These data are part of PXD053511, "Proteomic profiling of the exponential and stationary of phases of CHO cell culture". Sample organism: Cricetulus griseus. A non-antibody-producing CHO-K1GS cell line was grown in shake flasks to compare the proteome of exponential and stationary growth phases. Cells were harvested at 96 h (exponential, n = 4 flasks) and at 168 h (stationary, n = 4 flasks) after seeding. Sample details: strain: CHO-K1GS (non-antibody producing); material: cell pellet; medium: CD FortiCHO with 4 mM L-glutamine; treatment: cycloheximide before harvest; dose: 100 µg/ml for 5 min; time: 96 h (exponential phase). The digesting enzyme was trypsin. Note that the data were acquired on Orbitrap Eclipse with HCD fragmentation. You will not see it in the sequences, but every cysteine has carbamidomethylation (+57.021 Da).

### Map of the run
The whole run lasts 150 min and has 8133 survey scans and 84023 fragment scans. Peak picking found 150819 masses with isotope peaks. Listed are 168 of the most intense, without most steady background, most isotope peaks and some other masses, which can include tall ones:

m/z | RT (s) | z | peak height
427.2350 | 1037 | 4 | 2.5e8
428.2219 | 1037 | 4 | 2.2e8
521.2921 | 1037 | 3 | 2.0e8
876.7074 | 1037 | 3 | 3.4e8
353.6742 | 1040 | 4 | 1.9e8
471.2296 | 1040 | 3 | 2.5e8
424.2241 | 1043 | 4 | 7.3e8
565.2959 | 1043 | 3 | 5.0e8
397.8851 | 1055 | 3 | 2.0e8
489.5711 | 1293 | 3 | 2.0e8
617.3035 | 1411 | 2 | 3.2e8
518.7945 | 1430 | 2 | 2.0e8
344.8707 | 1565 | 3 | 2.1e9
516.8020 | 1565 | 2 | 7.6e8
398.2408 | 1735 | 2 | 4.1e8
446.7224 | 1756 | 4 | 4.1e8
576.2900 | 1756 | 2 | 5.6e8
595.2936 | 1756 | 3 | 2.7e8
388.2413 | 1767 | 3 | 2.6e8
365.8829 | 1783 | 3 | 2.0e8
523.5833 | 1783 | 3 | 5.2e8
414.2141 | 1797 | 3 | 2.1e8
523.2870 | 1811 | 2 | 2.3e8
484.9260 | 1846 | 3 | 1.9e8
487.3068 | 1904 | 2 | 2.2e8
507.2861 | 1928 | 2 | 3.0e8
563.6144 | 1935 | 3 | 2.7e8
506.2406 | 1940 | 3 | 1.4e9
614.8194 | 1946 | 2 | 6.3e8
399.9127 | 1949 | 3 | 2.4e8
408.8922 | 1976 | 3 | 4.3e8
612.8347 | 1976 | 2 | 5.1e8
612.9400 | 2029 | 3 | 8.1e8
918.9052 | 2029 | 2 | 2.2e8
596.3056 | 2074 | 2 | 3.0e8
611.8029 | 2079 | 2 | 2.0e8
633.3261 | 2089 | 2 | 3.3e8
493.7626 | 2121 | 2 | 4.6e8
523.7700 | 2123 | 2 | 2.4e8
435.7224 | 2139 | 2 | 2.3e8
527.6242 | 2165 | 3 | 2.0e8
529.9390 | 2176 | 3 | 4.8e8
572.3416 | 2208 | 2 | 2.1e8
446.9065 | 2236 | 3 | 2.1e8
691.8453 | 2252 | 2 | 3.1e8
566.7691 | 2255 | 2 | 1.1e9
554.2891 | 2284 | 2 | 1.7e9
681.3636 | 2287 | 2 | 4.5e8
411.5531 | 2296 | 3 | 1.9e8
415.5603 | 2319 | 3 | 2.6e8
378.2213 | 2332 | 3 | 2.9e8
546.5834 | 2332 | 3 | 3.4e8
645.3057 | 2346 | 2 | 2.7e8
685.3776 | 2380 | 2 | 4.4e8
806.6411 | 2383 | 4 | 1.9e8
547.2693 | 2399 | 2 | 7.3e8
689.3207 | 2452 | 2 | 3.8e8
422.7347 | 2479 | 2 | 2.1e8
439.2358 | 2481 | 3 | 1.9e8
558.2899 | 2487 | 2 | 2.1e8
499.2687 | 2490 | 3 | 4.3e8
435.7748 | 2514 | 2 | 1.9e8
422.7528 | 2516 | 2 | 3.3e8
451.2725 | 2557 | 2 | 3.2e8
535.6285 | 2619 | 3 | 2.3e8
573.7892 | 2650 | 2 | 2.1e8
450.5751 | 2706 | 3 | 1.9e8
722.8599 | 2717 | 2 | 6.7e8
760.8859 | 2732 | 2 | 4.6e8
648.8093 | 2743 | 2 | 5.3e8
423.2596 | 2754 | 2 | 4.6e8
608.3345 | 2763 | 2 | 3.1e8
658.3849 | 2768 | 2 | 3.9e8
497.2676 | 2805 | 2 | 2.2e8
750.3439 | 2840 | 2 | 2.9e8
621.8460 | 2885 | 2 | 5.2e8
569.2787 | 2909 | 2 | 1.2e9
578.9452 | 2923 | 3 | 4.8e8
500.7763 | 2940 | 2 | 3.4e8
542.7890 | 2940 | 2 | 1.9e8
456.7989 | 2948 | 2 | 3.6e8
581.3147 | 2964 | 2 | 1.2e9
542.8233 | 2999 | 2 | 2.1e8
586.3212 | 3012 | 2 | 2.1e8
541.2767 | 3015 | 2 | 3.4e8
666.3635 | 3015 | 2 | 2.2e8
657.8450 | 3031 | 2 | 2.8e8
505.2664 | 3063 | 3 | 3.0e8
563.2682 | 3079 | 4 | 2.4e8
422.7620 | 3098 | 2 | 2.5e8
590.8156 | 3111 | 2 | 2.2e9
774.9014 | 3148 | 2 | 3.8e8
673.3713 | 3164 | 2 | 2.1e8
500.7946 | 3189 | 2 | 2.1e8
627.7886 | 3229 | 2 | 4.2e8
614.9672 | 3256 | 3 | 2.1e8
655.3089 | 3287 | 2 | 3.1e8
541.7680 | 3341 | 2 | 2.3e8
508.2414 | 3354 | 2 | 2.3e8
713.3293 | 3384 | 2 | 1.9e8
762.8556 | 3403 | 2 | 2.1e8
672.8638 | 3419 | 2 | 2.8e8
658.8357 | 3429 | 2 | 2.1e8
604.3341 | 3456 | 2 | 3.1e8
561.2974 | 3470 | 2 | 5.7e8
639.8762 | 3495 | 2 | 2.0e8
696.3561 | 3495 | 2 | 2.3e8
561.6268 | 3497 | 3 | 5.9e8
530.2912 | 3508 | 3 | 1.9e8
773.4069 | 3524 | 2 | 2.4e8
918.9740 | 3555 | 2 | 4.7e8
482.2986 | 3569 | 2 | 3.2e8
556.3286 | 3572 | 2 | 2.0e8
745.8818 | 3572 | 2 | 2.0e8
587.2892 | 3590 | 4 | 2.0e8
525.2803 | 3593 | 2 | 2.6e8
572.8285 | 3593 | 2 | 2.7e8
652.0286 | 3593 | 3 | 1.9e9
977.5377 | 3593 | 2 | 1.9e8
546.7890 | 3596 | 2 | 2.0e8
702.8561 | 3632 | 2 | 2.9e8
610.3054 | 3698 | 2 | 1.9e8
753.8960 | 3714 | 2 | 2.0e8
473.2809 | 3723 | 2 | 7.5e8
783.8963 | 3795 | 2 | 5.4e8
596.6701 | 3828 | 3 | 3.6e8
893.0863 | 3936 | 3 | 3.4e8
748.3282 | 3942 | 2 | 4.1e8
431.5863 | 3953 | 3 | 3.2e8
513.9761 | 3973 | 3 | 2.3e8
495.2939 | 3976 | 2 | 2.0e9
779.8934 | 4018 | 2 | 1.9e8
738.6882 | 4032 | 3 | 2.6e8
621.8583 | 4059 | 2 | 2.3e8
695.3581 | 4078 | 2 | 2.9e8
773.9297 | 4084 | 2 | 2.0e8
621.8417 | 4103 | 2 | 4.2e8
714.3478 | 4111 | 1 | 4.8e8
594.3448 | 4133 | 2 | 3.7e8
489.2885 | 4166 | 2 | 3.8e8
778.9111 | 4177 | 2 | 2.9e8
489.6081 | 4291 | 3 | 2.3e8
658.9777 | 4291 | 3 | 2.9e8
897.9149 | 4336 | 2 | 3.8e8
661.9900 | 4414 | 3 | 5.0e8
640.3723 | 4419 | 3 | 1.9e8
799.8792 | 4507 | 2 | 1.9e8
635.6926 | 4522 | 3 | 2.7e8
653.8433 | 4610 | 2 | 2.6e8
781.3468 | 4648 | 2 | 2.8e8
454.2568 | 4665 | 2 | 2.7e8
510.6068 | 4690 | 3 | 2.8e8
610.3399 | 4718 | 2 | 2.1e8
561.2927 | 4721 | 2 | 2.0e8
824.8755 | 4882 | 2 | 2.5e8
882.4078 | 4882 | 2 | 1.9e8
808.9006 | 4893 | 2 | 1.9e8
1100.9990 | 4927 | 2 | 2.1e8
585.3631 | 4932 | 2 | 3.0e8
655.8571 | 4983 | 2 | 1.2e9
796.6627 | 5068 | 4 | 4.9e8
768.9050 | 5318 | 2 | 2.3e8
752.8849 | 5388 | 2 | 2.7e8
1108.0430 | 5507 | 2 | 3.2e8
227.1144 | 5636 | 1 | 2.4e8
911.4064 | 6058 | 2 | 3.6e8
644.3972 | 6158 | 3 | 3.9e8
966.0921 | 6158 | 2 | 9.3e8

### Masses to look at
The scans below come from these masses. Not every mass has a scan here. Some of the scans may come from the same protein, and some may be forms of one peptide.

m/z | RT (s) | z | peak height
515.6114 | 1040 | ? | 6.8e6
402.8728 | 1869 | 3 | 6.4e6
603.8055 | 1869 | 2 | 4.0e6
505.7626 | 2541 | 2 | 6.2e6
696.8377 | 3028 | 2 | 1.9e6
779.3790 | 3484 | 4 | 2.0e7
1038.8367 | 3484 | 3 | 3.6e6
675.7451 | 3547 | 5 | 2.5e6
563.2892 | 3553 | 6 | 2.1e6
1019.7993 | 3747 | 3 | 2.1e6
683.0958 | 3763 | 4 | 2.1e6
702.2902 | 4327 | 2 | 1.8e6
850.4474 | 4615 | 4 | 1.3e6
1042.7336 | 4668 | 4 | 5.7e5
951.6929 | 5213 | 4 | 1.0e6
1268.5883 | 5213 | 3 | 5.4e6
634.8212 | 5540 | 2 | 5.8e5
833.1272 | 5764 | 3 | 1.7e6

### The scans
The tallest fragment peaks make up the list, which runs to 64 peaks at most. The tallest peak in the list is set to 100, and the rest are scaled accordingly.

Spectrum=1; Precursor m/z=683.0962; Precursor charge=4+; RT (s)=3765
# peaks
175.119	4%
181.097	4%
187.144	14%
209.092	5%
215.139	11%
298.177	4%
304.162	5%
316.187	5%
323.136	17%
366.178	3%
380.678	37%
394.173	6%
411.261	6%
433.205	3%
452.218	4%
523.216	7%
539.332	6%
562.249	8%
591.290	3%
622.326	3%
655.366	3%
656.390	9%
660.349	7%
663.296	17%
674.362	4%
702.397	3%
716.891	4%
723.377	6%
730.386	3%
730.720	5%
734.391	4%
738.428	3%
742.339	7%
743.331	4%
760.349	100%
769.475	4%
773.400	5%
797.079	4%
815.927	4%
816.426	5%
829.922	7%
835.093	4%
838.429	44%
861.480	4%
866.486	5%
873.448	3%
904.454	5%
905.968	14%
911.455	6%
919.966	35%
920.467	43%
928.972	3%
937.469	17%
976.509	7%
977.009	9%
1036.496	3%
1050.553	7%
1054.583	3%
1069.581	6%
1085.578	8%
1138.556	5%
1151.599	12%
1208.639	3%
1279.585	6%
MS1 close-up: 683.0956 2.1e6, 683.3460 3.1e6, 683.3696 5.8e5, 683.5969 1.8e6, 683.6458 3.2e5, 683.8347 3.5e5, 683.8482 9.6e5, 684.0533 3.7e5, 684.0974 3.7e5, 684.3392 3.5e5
Peptide: EPNAEVPRPIPHIGADYIPTEEER
Estimated probability: 99%
Alternative assignments: n/a
Peak labels: y1 175.119, b2-H2O 209.092, y2 304.162, b3-H2O 323.136, y6++ 380.678, b4-H2O 394.173, y3 433.205, b5-H2O 523.216, y4 562.249, internal PHIGAD 591.290, b12-H2O++ 660.349, y5 663.296, b13-H2O++ 716.891, b20+++ 723.377, y19+++ 730.386, y19+++ isotope 730.720, y6-H2O 742.339, y6 760.349, y20+++ 773.400, y21+++ 797.079, y22+++ 835.093, b16-H2O++ 838.429, b17-H2O++ 919.966, b17-H2O++ isotope 920.467, b17++ 928.972, b18-H2O++ 976.509, b18-H2O++ isotope 977.009, y8 1036.496, b10-H2O 1085.578, y11 1279.585
Probably co-isolated: RFGVPVIADGGIQNVGHIAK/3 at m/z 683.39, with b6 656.390, y7 738.428, b7 769.475, y8 866.486, b11 1069.581, y12 1208.639

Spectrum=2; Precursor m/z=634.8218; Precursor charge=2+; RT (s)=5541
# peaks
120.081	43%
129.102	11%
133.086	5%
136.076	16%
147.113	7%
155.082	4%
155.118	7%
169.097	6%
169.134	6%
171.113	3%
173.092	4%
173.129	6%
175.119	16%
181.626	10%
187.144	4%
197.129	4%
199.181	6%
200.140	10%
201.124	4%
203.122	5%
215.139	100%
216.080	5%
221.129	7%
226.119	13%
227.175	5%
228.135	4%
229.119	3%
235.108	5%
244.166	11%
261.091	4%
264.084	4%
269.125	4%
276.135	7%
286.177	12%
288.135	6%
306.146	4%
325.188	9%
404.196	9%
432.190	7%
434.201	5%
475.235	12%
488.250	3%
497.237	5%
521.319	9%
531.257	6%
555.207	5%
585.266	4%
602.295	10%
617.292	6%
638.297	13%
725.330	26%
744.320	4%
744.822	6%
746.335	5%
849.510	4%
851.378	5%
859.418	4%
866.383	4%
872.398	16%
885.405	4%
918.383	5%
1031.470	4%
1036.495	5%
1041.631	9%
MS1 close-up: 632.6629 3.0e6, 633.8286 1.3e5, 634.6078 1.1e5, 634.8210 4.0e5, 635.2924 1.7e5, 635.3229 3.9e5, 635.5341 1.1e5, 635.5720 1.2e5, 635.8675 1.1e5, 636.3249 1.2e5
Peptide: FGTFPGNYVAPV
Estimated probability: 55%
Alternative assignments: n/a
Peak labels: imm(F) 120.081, imm(Y) 136.076, y2-H2O 197.129, y2 215.139, internal PGN 269.125, y3 286.177, b3-H2O 288.135, b3 306.146, internal PGNY 432.190, internal GNYV 434.201, internal PGNYV 531.257, internal PGNYVA 602.295, b8-H2O 866.383, b10-H2O 1036.495
Probably co-isolated: GDPQVYEELFSYACPK/3 at m/z 634.96, with y1 147.113, y2 244.166, y3 404.196, y4 475.235, b5 497.237, y5 638.297, y6 725.330, y7 872.398, b8 918.383, b9 1031.470

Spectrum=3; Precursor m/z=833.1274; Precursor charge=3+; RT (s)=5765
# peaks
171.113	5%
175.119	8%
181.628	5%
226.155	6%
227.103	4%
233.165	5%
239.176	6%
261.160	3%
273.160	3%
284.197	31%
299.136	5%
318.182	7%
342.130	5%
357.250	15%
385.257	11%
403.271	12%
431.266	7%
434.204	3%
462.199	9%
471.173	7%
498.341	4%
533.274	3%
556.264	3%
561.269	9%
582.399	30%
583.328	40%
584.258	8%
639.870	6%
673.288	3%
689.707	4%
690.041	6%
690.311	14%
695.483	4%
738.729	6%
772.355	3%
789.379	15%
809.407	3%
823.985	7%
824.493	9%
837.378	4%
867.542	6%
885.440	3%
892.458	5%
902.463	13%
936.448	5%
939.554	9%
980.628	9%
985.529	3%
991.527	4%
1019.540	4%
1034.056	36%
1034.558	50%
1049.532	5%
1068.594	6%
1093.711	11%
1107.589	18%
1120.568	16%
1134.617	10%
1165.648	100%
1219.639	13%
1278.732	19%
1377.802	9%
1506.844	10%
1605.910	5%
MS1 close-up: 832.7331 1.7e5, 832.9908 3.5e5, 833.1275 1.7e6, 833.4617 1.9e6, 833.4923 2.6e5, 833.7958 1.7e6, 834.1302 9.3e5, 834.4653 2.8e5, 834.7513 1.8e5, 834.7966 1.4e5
Peptide: LGIFPSNYVEVLPEDEIPKPIK
Estimated probability: 99%
Alternative assignments: n/a
Peak labels: b2 171.113, internal PK 226.155, internal PE 227.103, internal IF-CO 233.165, internal IF 261.160, b3 284.197, internal PSN 299.136, internal GIF 318.182, internal PED 342.130, y3 357.250, a4 403.271, b4 431.266, internal PSNY 462.199, internal PEDE 471.173, internal PSNYV 561.269, y5 582.399, y10++ 583.328, internal PEDEI 584.258, y11++ 639.870, internal PSNYVE 690.311, y6 695.483, y19+++ 738.729, b8 892.458, y8 939.554, y17++ 985.529, b9 991.527, y18++ 1034.056, y18++ isotope 1034.558, y9 1068.594, y19++ 1107.589, b10 1120.568, y10 1165.648, b11 1219.639, y11 1278.732, y12 1377.802, y13 1506.844, y14 1605.910

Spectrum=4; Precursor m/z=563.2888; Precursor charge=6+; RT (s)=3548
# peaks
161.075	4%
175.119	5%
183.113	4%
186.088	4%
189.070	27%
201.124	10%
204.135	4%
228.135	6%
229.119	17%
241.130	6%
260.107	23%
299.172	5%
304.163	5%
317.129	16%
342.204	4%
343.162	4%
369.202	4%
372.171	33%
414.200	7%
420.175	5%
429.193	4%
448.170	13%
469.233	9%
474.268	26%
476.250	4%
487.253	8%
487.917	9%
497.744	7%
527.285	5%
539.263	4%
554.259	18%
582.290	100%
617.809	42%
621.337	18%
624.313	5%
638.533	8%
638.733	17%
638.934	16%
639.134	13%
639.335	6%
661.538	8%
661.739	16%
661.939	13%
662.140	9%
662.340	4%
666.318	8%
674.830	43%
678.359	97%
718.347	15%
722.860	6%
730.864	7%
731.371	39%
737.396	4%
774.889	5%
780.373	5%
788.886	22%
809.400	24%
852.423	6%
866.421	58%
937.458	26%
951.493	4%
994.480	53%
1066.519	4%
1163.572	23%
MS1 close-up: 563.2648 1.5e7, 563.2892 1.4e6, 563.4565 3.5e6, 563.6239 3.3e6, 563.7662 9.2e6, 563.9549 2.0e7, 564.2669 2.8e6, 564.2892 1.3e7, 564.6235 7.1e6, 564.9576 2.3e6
Peptide: ADFREPNAEVPRPIPHIGADYIPTEEERR
Estimated probability: 60%
Alternative assignments: n/a
Peak labels: y1 175.119, y5 718.347, b13-H2O++ 731.371, y13++ 774.889
Probably co-isolated: MGAGMGFGLER/2 at m/z 563.26, with b2 189.070, b3 260.107, y2 304.163, b4 317.129, b5 448.170, y4 474.268, y5 621.337, y6 678.359, y7 809.400, y8 866.421, y9 937.458, y10 994.480

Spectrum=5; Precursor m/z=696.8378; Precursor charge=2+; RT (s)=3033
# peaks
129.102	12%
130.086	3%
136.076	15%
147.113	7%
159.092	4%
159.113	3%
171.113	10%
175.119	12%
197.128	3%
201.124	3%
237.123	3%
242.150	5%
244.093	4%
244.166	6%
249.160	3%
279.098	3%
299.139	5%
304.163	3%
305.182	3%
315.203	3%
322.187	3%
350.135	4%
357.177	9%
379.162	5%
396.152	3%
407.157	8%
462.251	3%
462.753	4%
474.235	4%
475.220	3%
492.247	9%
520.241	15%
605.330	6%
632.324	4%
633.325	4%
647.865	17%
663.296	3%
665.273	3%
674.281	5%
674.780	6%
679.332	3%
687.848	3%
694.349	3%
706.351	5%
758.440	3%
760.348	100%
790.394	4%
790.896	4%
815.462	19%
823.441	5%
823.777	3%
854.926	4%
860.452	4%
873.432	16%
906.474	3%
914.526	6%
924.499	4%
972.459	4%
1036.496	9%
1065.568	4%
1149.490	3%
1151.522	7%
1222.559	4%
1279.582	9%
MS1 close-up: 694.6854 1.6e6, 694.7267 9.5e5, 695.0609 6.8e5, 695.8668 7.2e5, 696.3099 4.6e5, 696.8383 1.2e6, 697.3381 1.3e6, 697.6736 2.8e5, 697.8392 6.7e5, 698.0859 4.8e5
Relative to scan 1, this peptide measures about 1336.69 Da lighter. The peaks in common include scan 1's y1, y2, y5, y6, y8 and y11.
Peptide: IGADYIPTEEER
Estimated probability: 99%
Alternative assignments: n/a
Peak labels: imm(Y) 136.076, b2 171.113, y1 175.119, b3 242.150, internal GAD 244.093, internal DY 279.098, y2 304.163, internal ADY 350.135, b4 357.177, internal GADY 407.157, a5 492.247, b5 520.241, a6 605.330, b6 633.325, y5 663.296, y6 760.348, y7 873.432, y8 1036.496, y9 1151.522, y10 1222.559, y11 1279.582

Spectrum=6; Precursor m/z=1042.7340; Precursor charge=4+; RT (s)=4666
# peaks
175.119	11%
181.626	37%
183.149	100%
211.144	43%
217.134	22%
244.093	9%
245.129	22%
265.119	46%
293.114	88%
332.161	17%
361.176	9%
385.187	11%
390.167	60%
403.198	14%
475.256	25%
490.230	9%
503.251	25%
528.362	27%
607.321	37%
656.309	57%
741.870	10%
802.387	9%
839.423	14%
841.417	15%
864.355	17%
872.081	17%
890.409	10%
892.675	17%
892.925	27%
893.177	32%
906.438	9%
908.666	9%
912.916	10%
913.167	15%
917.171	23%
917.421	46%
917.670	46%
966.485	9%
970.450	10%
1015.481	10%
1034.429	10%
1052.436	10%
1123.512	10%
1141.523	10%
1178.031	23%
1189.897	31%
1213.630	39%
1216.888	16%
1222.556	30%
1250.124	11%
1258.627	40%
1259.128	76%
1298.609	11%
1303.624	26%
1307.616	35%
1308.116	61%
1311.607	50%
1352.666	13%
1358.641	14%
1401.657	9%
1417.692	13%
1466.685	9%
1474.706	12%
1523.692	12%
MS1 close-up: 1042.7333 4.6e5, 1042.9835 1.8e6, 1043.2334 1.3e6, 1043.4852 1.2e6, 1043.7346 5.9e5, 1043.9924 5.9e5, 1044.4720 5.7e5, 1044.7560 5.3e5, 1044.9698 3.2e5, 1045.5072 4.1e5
Peptide: YEPIPFSASMNESTPTGITDHIAQGPDPNFEES(ph)PKRK
Estimated probability: 85%
Alternative assignments: n/a
Peak labels: internal PI-CO 183.149, internal PI 211.144, internal PF-CO 217.134, internal NE 244.093, internal PF 245.129, a2 265.119, b2 293.114, internal PFS 332.161, b3 390.167, internal PFSA 403.198, a4 475.256, internal PFSAS 490.230, b4 503.251, y4 528.362, y10-H3PO4++ 607.321, y10++ 656.309, y13-H3PO4++ 741.870, y15-H3PO4++ 841.417, y23+++ 872.081, y15++ 890.409, y17-H3PO4++ 966.485, y17++ 1015.481, b10 1123.512, y10-H3PO4 1213.630, y33+++ 1222.556, y23-H3PO4++ 1258.627, y23-H3PO4++ isotope 1259.128, y23-H2O++ 1298.609, y23++ 1307.616, y23++ isotope 1308.116, y10 1311.607, y25-H3PO4++ 1352.666, y25++ 1401.657, y12 1523.692

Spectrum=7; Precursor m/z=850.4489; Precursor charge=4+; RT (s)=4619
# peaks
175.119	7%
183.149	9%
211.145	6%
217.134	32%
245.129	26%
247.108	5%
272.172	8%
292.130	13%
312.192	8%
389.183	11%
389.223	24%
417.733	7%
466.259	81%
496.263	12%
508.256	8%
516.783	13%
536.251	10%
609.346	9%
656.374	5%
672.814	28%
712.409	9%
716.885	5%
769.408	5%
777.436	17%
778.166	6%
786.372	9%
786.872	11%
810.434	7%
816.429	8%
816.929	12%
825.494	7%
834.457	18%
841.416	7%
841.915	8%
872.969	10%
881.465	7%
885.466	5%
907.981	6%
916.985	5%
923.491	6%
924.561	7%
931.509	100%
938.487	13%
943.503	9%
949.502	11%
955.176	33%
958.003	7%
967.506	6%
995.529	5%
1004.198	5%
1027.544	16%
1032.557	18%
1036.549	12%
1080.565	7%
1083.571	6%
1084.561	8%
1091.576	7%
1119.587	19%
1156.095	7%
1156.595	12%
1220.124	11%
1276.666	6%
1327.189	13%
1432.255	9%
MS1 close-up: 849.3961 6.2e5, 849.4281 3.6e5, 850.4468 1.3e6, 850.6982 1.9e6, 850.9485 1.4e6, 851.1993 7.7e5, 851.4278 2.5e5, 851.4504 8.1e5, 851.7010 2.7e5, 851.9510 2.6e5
Peptide: SGFPFPITLQEQPRPQTQNLSTPGPALSHPR
Estimated probability: 99%
Alternative assignments: n/a
Peak labels: y1 175.119, internal PI-CO 183.149, internal PI 211.145, internal FP-CO 217.134, internal FP 245.129, y2 272.172, b3 292.130, internal PIT 312.192, b4 389.183, y7++ 389.223, y8++ 417.733, y9++ 466.259, y4 496.263, a5 508.256, y10++ 516.783, b5 536.251, y5 609.346, y7 777.436, y8 834.457, y9 931.509, y26+++ 955.176, y27+++ 1004.198, y19++ 1027.544, y10 1032.557, y28+++ 1036.549, y20++ 1091.576, y11 1119.587, y21++ 1156.095, y21++ isotope 1156.595, y22++ 1220.124, y23++ 1276.666, y24++ 1327.189, y26++ 1432.255

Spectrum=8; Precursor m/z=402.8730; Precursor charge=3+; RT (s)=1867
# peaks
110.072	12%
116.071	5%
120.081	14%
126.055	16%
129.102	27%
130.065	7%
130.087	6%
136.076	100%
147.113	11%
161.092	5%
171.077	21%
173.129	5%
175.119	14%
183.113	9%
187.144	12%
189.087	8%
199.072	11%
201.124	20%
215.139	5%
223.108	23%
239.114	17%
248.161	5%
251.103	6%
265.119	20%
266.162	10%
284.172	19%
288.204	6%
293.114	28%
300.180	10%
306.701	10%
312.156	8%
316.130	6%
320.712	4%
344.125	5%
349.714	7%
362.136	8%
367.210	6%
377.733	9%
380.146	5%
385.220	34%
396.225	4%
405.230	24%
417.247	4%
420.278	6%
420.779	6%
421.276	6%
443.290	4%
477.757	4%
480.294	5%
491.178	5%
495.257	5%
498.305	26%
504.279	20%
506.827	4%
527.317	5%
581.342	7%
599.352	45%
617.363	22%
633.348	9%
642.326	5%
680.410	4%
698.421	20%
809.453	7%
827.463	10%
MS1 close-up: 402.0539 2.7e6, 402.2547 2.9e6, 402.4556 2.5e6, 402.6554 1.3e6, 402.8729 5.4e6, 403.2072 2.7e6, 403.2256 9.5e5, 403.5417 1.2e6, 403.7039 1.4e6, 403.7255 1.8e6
Peptide: ESYEVTLTHK
Estimated probability: 99%
Alternative assignments: n/a
Peak labels: imm(H) 110.072, y1-H2O 129.102, y1-NH3 130.087, imm(Y) 136.076, y1 147.113, internal VT-CO 173.129, internal VT-H2O 183.113, internal TL-CO 187.144, a2 189.087, b2-H2O 199.072, internal VT 201.124, internal TL 215.139, internal SY-CO 223.108, internal TH 239.114, internal SY 251.103, internal YE-CO 265.119, y2-H2O 266.162, y2 284.172, internal YE 293.114, y5++ 300.180, y6++ 349.714, b3-H2O 362.136, y3-H2O 367.210, b3 380.146, y3 385.220, y7-H2O++ 405.230, y4-H2O 480.294, b4-H2O 491.178, y4 498.305, y5-H2O 581.342, y5 599.352, y6-H2O 680.410, y6 698.421, y7-H2O 809.453, y7 827.463

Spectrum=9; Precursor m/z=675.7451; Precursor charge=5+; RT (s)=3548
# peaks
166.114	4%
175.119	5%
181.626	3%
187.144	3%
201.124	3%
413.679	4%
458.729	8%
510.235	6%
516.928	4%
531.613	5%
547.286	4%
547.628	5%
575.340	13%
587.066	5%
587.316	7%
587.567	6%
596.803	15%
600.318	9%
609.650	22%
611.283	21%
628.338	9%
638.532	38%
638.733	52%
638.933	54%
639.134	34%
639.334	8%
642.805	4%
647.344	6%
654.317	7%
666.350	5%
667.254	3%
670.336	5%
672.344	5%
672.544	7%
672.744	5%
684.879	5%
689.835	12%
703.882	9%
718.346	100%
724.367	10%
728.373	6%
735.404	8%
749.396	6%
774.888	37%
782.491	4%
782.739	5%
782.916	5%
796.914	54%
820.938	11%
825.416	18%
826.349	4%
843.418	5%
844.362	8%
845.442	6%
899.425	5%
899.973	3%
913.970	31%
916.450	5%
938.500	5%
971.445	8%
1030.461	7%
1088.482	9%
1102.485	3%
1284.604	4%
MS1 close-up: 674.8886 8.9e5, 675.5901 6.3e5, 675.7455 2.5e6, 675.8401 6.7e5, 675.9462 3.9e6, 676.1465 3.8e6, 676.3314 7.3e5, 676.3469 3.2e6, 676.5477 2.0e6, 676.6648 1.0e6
Peptide: ADFREPNAEVPRPIPHIGADYIPTEEERR
Estimated probability: 99%
Alternative assignments: n/a
Peak labels: y2++ 166.114, y1 175.119, y7++ 458.729, y13+++ 516.928, b14+++ 531.613, y9++ 596.803, b16+++ 609.650, y27^5 638.532, y27^5 isotope 638.733, y27^5 2nd isotope 638.933, y27^5 3rd isotope 639.134, b17+++ 647.344, y10++ 654.317, b18+++ 666.350, parent-NH3^5 672.344, parent-NH3^5 isotope 672.544, parent-NH3^5 2nd isotope 672.744, y11++ 689.835, y5 718.346, b20+++ 728.373, y19+++ 749.396, y13++ 774.888, b14++ 796.914, y14++ 843.418, b15++ 845.442, y7-NH3 899.425, b16++ 913.970, y7 916.450, b9 1030.461

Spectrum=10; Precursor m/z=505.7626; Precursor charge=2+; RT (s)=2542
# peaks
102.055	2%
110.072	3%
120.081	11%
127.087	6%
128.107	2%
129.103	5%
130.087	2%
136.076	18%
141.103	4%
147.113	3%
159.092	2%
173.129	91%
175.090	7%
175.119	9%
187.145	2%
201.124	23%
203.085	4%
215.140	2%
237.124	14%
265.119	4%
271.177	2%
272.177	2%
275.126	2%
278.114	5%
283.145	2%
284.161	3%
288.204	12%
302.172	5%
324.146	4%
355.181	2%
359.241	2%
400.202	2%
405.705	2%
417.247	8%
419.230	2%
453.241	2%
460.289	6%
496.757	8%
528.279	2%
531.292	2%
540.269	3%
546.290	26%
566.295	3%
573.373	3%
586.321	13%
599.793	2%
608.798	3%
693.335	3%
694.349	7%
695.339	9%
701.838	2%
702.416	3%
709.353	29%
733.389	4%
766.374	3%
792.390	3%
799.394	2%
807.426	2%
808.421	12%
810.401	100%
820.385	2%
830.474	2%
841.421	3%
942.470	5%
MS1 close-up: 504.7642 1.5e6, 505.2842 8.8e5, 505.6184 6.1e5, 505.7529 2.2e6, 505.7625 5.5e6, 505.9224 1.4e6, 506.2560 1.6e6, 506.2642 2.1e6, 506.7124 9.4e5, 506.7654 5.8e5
Peptide: SITYEELR
Estimated probability: 99%
Alternative assignments: n/a
Peak labels: imm(E) 102.055, imm(Y) 136.076, a2 173.129, y1 175.119, internal IT-CO 187.145, b2 201.124, internal IT 215.140, internal TY-CO 237.124, internal TY 265.119, y2-NH3 271.177, b3-H2O 284.161, y2 288.204, b3 302.172, y5++ 355.181, y6++ 405.705, y3 417.247, y7-H2O++ 453.241, parent-H2O++ 496.757, y4-H2O 528.279, y4 546.290, y5 709.353, y6-H2O 792.390, y6 810.401
Probably co-isolated: QKAQVEQELTALR/3 at m/z 505.28, with y3 359.241, y4 460.289, y5 573.373, y6 702.416, y7 830.474

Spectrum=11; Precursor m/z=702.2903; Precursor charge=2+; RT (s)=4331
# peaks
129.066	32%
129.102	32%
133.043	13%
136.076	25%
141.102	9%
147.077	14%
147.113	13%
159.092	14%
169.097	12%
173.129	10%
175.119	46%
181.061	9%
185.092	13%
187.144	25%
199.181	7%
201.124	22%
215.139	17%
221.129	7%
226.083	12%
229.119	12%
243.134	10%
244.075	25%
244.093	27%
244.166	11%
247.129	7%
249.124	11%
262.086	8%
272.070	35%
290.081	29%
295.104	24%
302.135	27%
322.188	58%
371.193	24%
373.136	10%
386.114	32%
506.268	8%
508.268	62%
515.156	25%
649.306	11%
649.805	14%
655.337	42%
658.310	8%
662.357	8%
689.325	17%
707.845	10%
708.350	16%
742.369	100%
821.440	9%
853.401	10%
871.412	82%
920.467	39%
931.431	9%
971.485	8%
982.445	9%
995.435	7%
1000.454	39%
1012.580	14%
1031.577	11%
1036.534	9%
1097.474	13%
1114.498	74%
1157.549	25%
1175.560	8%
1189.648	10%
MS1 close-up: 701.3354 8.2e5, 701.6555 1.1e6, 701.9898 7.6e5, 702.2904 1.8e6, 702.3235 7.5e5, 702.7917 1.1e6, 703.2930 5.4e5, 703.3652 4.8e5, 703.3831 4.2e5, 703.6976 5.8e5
Peptide: ECNEESFWFR
Estimated probability: 99%
Alternative assignments: n/a
Peak labels: imm(C(cam)) 133.043, imm(W) 159.092, y1 175.119, internal NE-H2O 226.083, internal NE 244.093, a2 262.086, b2-H2O 272.070, b2 290.081, y2 322.188, internal NEE 373.136, b3-H2O 386.114, y3 508.268, b4-H2O 515.156, y4 655.337, y5 742.369, y6-H2O 853.401, y6 871.412, y7-H2O 982.445, y7 1000.454, y8-NH3 1097.474, y8 1114.498

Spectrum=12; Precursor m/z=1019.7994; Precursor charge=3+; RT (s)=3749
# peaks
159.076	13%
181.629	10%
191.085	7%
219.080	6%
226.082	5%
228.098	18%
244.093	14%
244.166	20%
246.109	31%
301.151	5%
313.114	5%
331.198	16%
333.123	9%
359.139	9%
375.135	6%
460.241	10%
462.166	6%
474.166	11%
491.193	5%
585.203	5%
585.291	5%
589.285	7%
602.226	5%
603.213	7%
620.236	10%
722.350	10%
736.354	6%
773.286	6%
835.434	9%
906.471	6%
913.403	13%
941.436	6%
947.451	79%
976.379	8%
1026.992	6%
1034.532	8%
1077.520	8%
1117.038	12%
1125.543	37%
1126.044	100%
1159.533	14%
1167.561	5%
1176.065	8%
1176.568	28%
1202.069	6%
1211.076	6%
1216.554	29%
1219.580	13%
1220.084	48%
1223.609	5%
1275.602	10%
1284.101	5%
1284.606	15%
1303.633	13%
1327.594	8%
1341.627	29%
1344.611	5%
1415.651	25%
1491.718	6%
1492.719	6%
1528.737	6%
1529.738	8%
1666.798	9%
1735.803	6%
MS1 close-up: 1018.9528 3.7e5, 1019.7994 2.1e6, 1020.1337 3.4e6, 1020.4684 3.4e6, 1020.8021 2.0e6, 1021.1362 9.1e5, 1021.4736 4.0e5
Peptide: SASMNESTPTGITDHIAQGPDPNFEESPK
Estimated probability: 99%
Alternative assignments: n/a
Peak labels: b2 159.076, internal SM-CO 191.085, internal SM 219.080, internal NE-H2O 226.082, b3-H2O 228.098, internal NE 244.093, y2 244.166, b3 246.109, y3 331.198, internal SMN 333.123, b4-H2O 359.139, internal MNE 375.135, y4 460.241, internal SMNE 462.166, b5-NH3 474.166, b5 491.193, internal PTGITD 585.291, y5 589.285, b6-H2O 602.226, b6-NH3 603.213, b6 620.236, y6 736.354, y17++ 941.436, y8 947.451, y21++ 1125.543, y10 1159.533, y22-NH3++ 1167.561, y22++ 1176.065, y23-NH3++ 1211.076, y11 1216.554, y23++ 1219.580, y24++ 1284.101, y12-NH3 1327.594, y12 1344.611, y13 1415.651, y14 1528.737, y14 isotope 1529.738

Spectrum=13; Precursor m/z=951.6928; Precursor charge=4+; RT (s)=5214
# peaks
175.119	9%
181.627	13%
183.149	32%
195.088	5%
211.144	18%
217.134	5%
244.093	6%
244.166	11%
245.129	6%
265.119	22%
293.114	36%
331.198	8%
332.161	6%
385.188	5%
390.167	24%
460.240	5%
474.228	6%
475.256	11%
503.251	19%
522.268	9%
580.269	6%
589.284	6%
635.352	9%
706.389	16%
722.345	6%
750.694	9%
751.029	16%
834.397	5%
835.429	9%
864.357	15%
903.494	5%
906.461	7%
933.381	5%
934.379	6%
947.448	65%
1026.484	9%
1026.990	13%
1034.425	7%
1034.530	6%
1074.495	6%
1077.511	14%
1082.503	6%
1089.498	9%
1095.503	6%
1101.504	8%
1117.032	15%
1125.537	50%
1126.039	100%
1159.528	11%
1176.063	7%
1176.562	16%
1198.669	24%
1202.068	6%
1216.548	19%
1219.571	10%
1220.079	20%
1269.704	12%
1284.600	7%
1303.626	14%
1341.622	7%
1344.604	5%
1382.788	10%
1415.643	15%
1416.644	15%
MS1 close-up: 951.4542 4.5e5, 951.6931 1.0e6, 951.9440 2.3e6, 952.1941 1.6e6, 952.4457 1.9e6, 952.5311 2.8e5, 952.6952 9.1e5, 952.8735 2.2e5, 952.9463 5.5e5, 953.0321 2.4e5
Relative to scan 12, this peptide measures about 746.37 Da heavier. Recurring here: scan 12's y8, y10, y11, y12, y13, y21++, y22++ and y23++.
Peptide: YEPIPFSASMNESTPTGITDHIAQGPDPNFEESPK
Estimated probability: 99%
Alternative assignments: n/a
Peak labels: internal PI-CO 183.149, internal PI 211.144, internal PF-CO 217.134, internal NE 244.093, y2 244.166, internal PF 245.129, a2 265.119, b2 293.114, y3 331.198, internal PFS 332.161, b3 390.167, y4 460.240, y8++ 474.228, a4 475.256, b4 503.251, y10++ 580.269, y5 589.284, y21+++ 750.694, y21+++ isotope 751.029, b7 834.397, y8 947.448, y19++ 1026.484, y19++ isotope 1026.990, y21-NH3++ 1117.032, y21++ 1125.537, y21++ isotope 1126.039, y10 1159.528, y22++ 1176.063, y22++ isotope 1176.562, y11 1216.548, y23++ 1219.571, y23++ isotope 1220.079, y12 1344.604, y13 1415.643, y13 isotope 1416.644
Probably co-isolated: GHVDILAPTVQELAALEK/2 at m/z 952.53, with b2 195.088, b5 522.268, b6 635.352, b7 706.389, y11 1198.669, y12 1269.704, y13 1382.788

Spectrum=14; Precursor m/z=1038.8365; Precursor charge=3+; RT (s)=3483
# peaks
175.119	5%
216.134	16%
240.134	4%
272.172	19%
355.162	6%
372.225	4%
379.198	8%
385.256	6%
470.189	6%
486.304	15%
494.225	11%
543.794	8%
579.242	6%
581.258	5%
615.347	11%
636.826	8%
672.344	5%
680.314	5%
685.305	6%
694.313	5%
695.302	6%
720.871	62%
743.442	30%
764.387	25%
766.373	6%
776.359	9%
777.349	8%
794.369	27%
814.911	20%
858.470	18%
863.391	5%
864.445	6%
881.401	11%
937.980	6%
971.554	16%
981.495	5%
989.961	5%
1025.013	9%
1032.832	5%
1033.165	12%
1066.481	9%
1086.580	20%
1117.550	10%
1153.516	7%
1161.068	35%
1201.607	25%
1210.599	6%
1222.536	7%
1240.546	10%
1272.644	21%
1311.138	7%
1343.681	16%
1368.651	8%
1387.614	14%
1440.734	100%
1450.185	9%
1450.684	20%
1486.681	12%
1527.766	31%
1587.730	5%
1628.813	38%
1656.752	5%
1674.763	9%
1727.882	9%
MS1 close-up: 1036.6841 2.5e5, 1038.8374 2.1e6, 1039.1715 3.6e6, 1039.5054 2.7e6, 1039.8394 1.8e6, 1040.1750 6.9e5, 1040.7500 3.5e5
Peptide: SKYDSNVSGQSSFVTSPAADDIDKETLPR
Estimated probability: 99%
Alternative assignments: n/a
Peak labels: y1 175.119, b2 216.134, internal PAA 240.134, y2 272.172, internal PAAD 355.162, y6++ 372.225, b3 379.198, y3 385.256, internal PAADD 470.189, y4 486.304, b4 494.225, y9++ 543.794, b5 581.258, y5 615.347, y11++ 636.826, y12++ 672.344, b13-H2O++ 685.305, b13++ 694.313, b6 695.302, y13++ 720.871, y6 743.442, y14++ 764.387, a7 766.373, b7-H2O 776.359, b7-NH3 777.349, b7 794.369, y15++ 814.911, y7 858.470, b8-H2O 863.391, y16++ 864.445, b8 881.401, y17++ 937.980, y8 971.554, y18++ 981.495, y19++ 1025.013, parent-H2O+++ 1032.832, parent-NH3+++ 1033.165, b10 1066.481, y9 1086.580, y21++ 1117.550, b11 1153.516, y22++ 1161.068, y10 1201.607, y23++ 1210.599, b12-H2O 1222.536, b12 1240.546, y11 1272.644, y25++ 1311.138, y12 1343.681, y26++ 1368.651, b13 1387.614, y13 1440.734, y27++ 1450.185, y27++ isotope 1450.684, b14 1486.681, y14 1527.766, b15 1587.730, y15 1628.813, b16-H2O 1656.752, b16 1674.763, y16 1727.882

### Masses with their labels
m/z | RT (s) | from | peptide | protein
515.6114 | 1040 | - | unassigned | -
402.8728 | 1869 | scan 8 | ESYEVTLTHK | Ociad1
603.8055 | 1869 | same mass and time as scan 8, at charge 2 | ESYEVTLTHK | Ociad1
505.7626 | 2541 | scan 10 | SITYEELR | Ociad1
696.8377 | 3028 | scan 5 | IGADYIPTEEER | Ociad1
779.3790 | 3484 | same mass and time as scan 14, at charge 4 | SKYDSNVSGQSSFVTSPAADDIDKETLPR | Ociad1
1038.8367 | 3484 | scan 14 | SKYDSNVSGQSSFVTSPAADDIDKETLPR | Ociad1
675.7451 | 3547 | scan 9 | ADFREPNAEVPRPIPHIGADYIPTEEERR | Ociad1
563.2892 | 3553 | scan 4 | ADFREPNAEVPRPIPHIGADYIPTEEERR (uncertain) | Ociad1, if the peptide is right
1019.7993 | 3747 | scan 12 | SASMNESTPTGITDHIAQGPDPNFEESPK | Ociad1
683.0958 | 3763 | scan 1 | EPNAEVPRPIPHIGADYIPTEEER | Ociad1
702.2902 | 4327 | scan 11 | ECNEESFWFR | Ociad1
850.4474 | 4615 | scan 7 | SGFPFPITLQEQPRPQTQNLSTPGPALSHPR | Sorbin and SH3 domain containing 3 (A0A8C2MM24)
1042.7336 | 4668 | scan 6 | YEPIPFSASMNESTPTGITDHIAQGPDPNFEES(ph)PKRK | Ociad1
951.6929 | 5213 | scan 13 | YEPIPFSASMNESTPTGITDHIAQGPDPNFEESPK | Ociad1
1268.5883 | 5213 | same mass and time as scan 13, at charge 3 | YEPIPFSASMNESTPTGITDHIAQGPDPNFEESPK | Ociad1
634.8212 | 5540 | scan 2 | FGTFPGNYVAPV (uncertain) | Sorbin and SH3 domain containing 3 (A0A8C2MM24), if the peptide is right
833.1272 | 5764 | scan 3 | LGIFPSNYVEVLPEDEIPKPIK | Sorbin and SH3 domain containing 3 (A0A8C2MM24)

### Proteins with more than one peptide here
- Scans 1, 5, 6, 8, 9, 10, 11, 12, 13 and 14: 10 peptides of OCIA domain-containing protein 1 (Ociad1, G3IEB4). These scans cover residues 5-33, 37-46, 132-205 and 210-219 of its 247 residues. Scan 4 may belong here too.
- Scans 3 and 7: 2 peptides of Sorbin and SH3 domain containing 3 (A0A8C2MM24). These scans cover residues 491-512 and 629-659 of its 736 residues. Scan 2 may belong here too.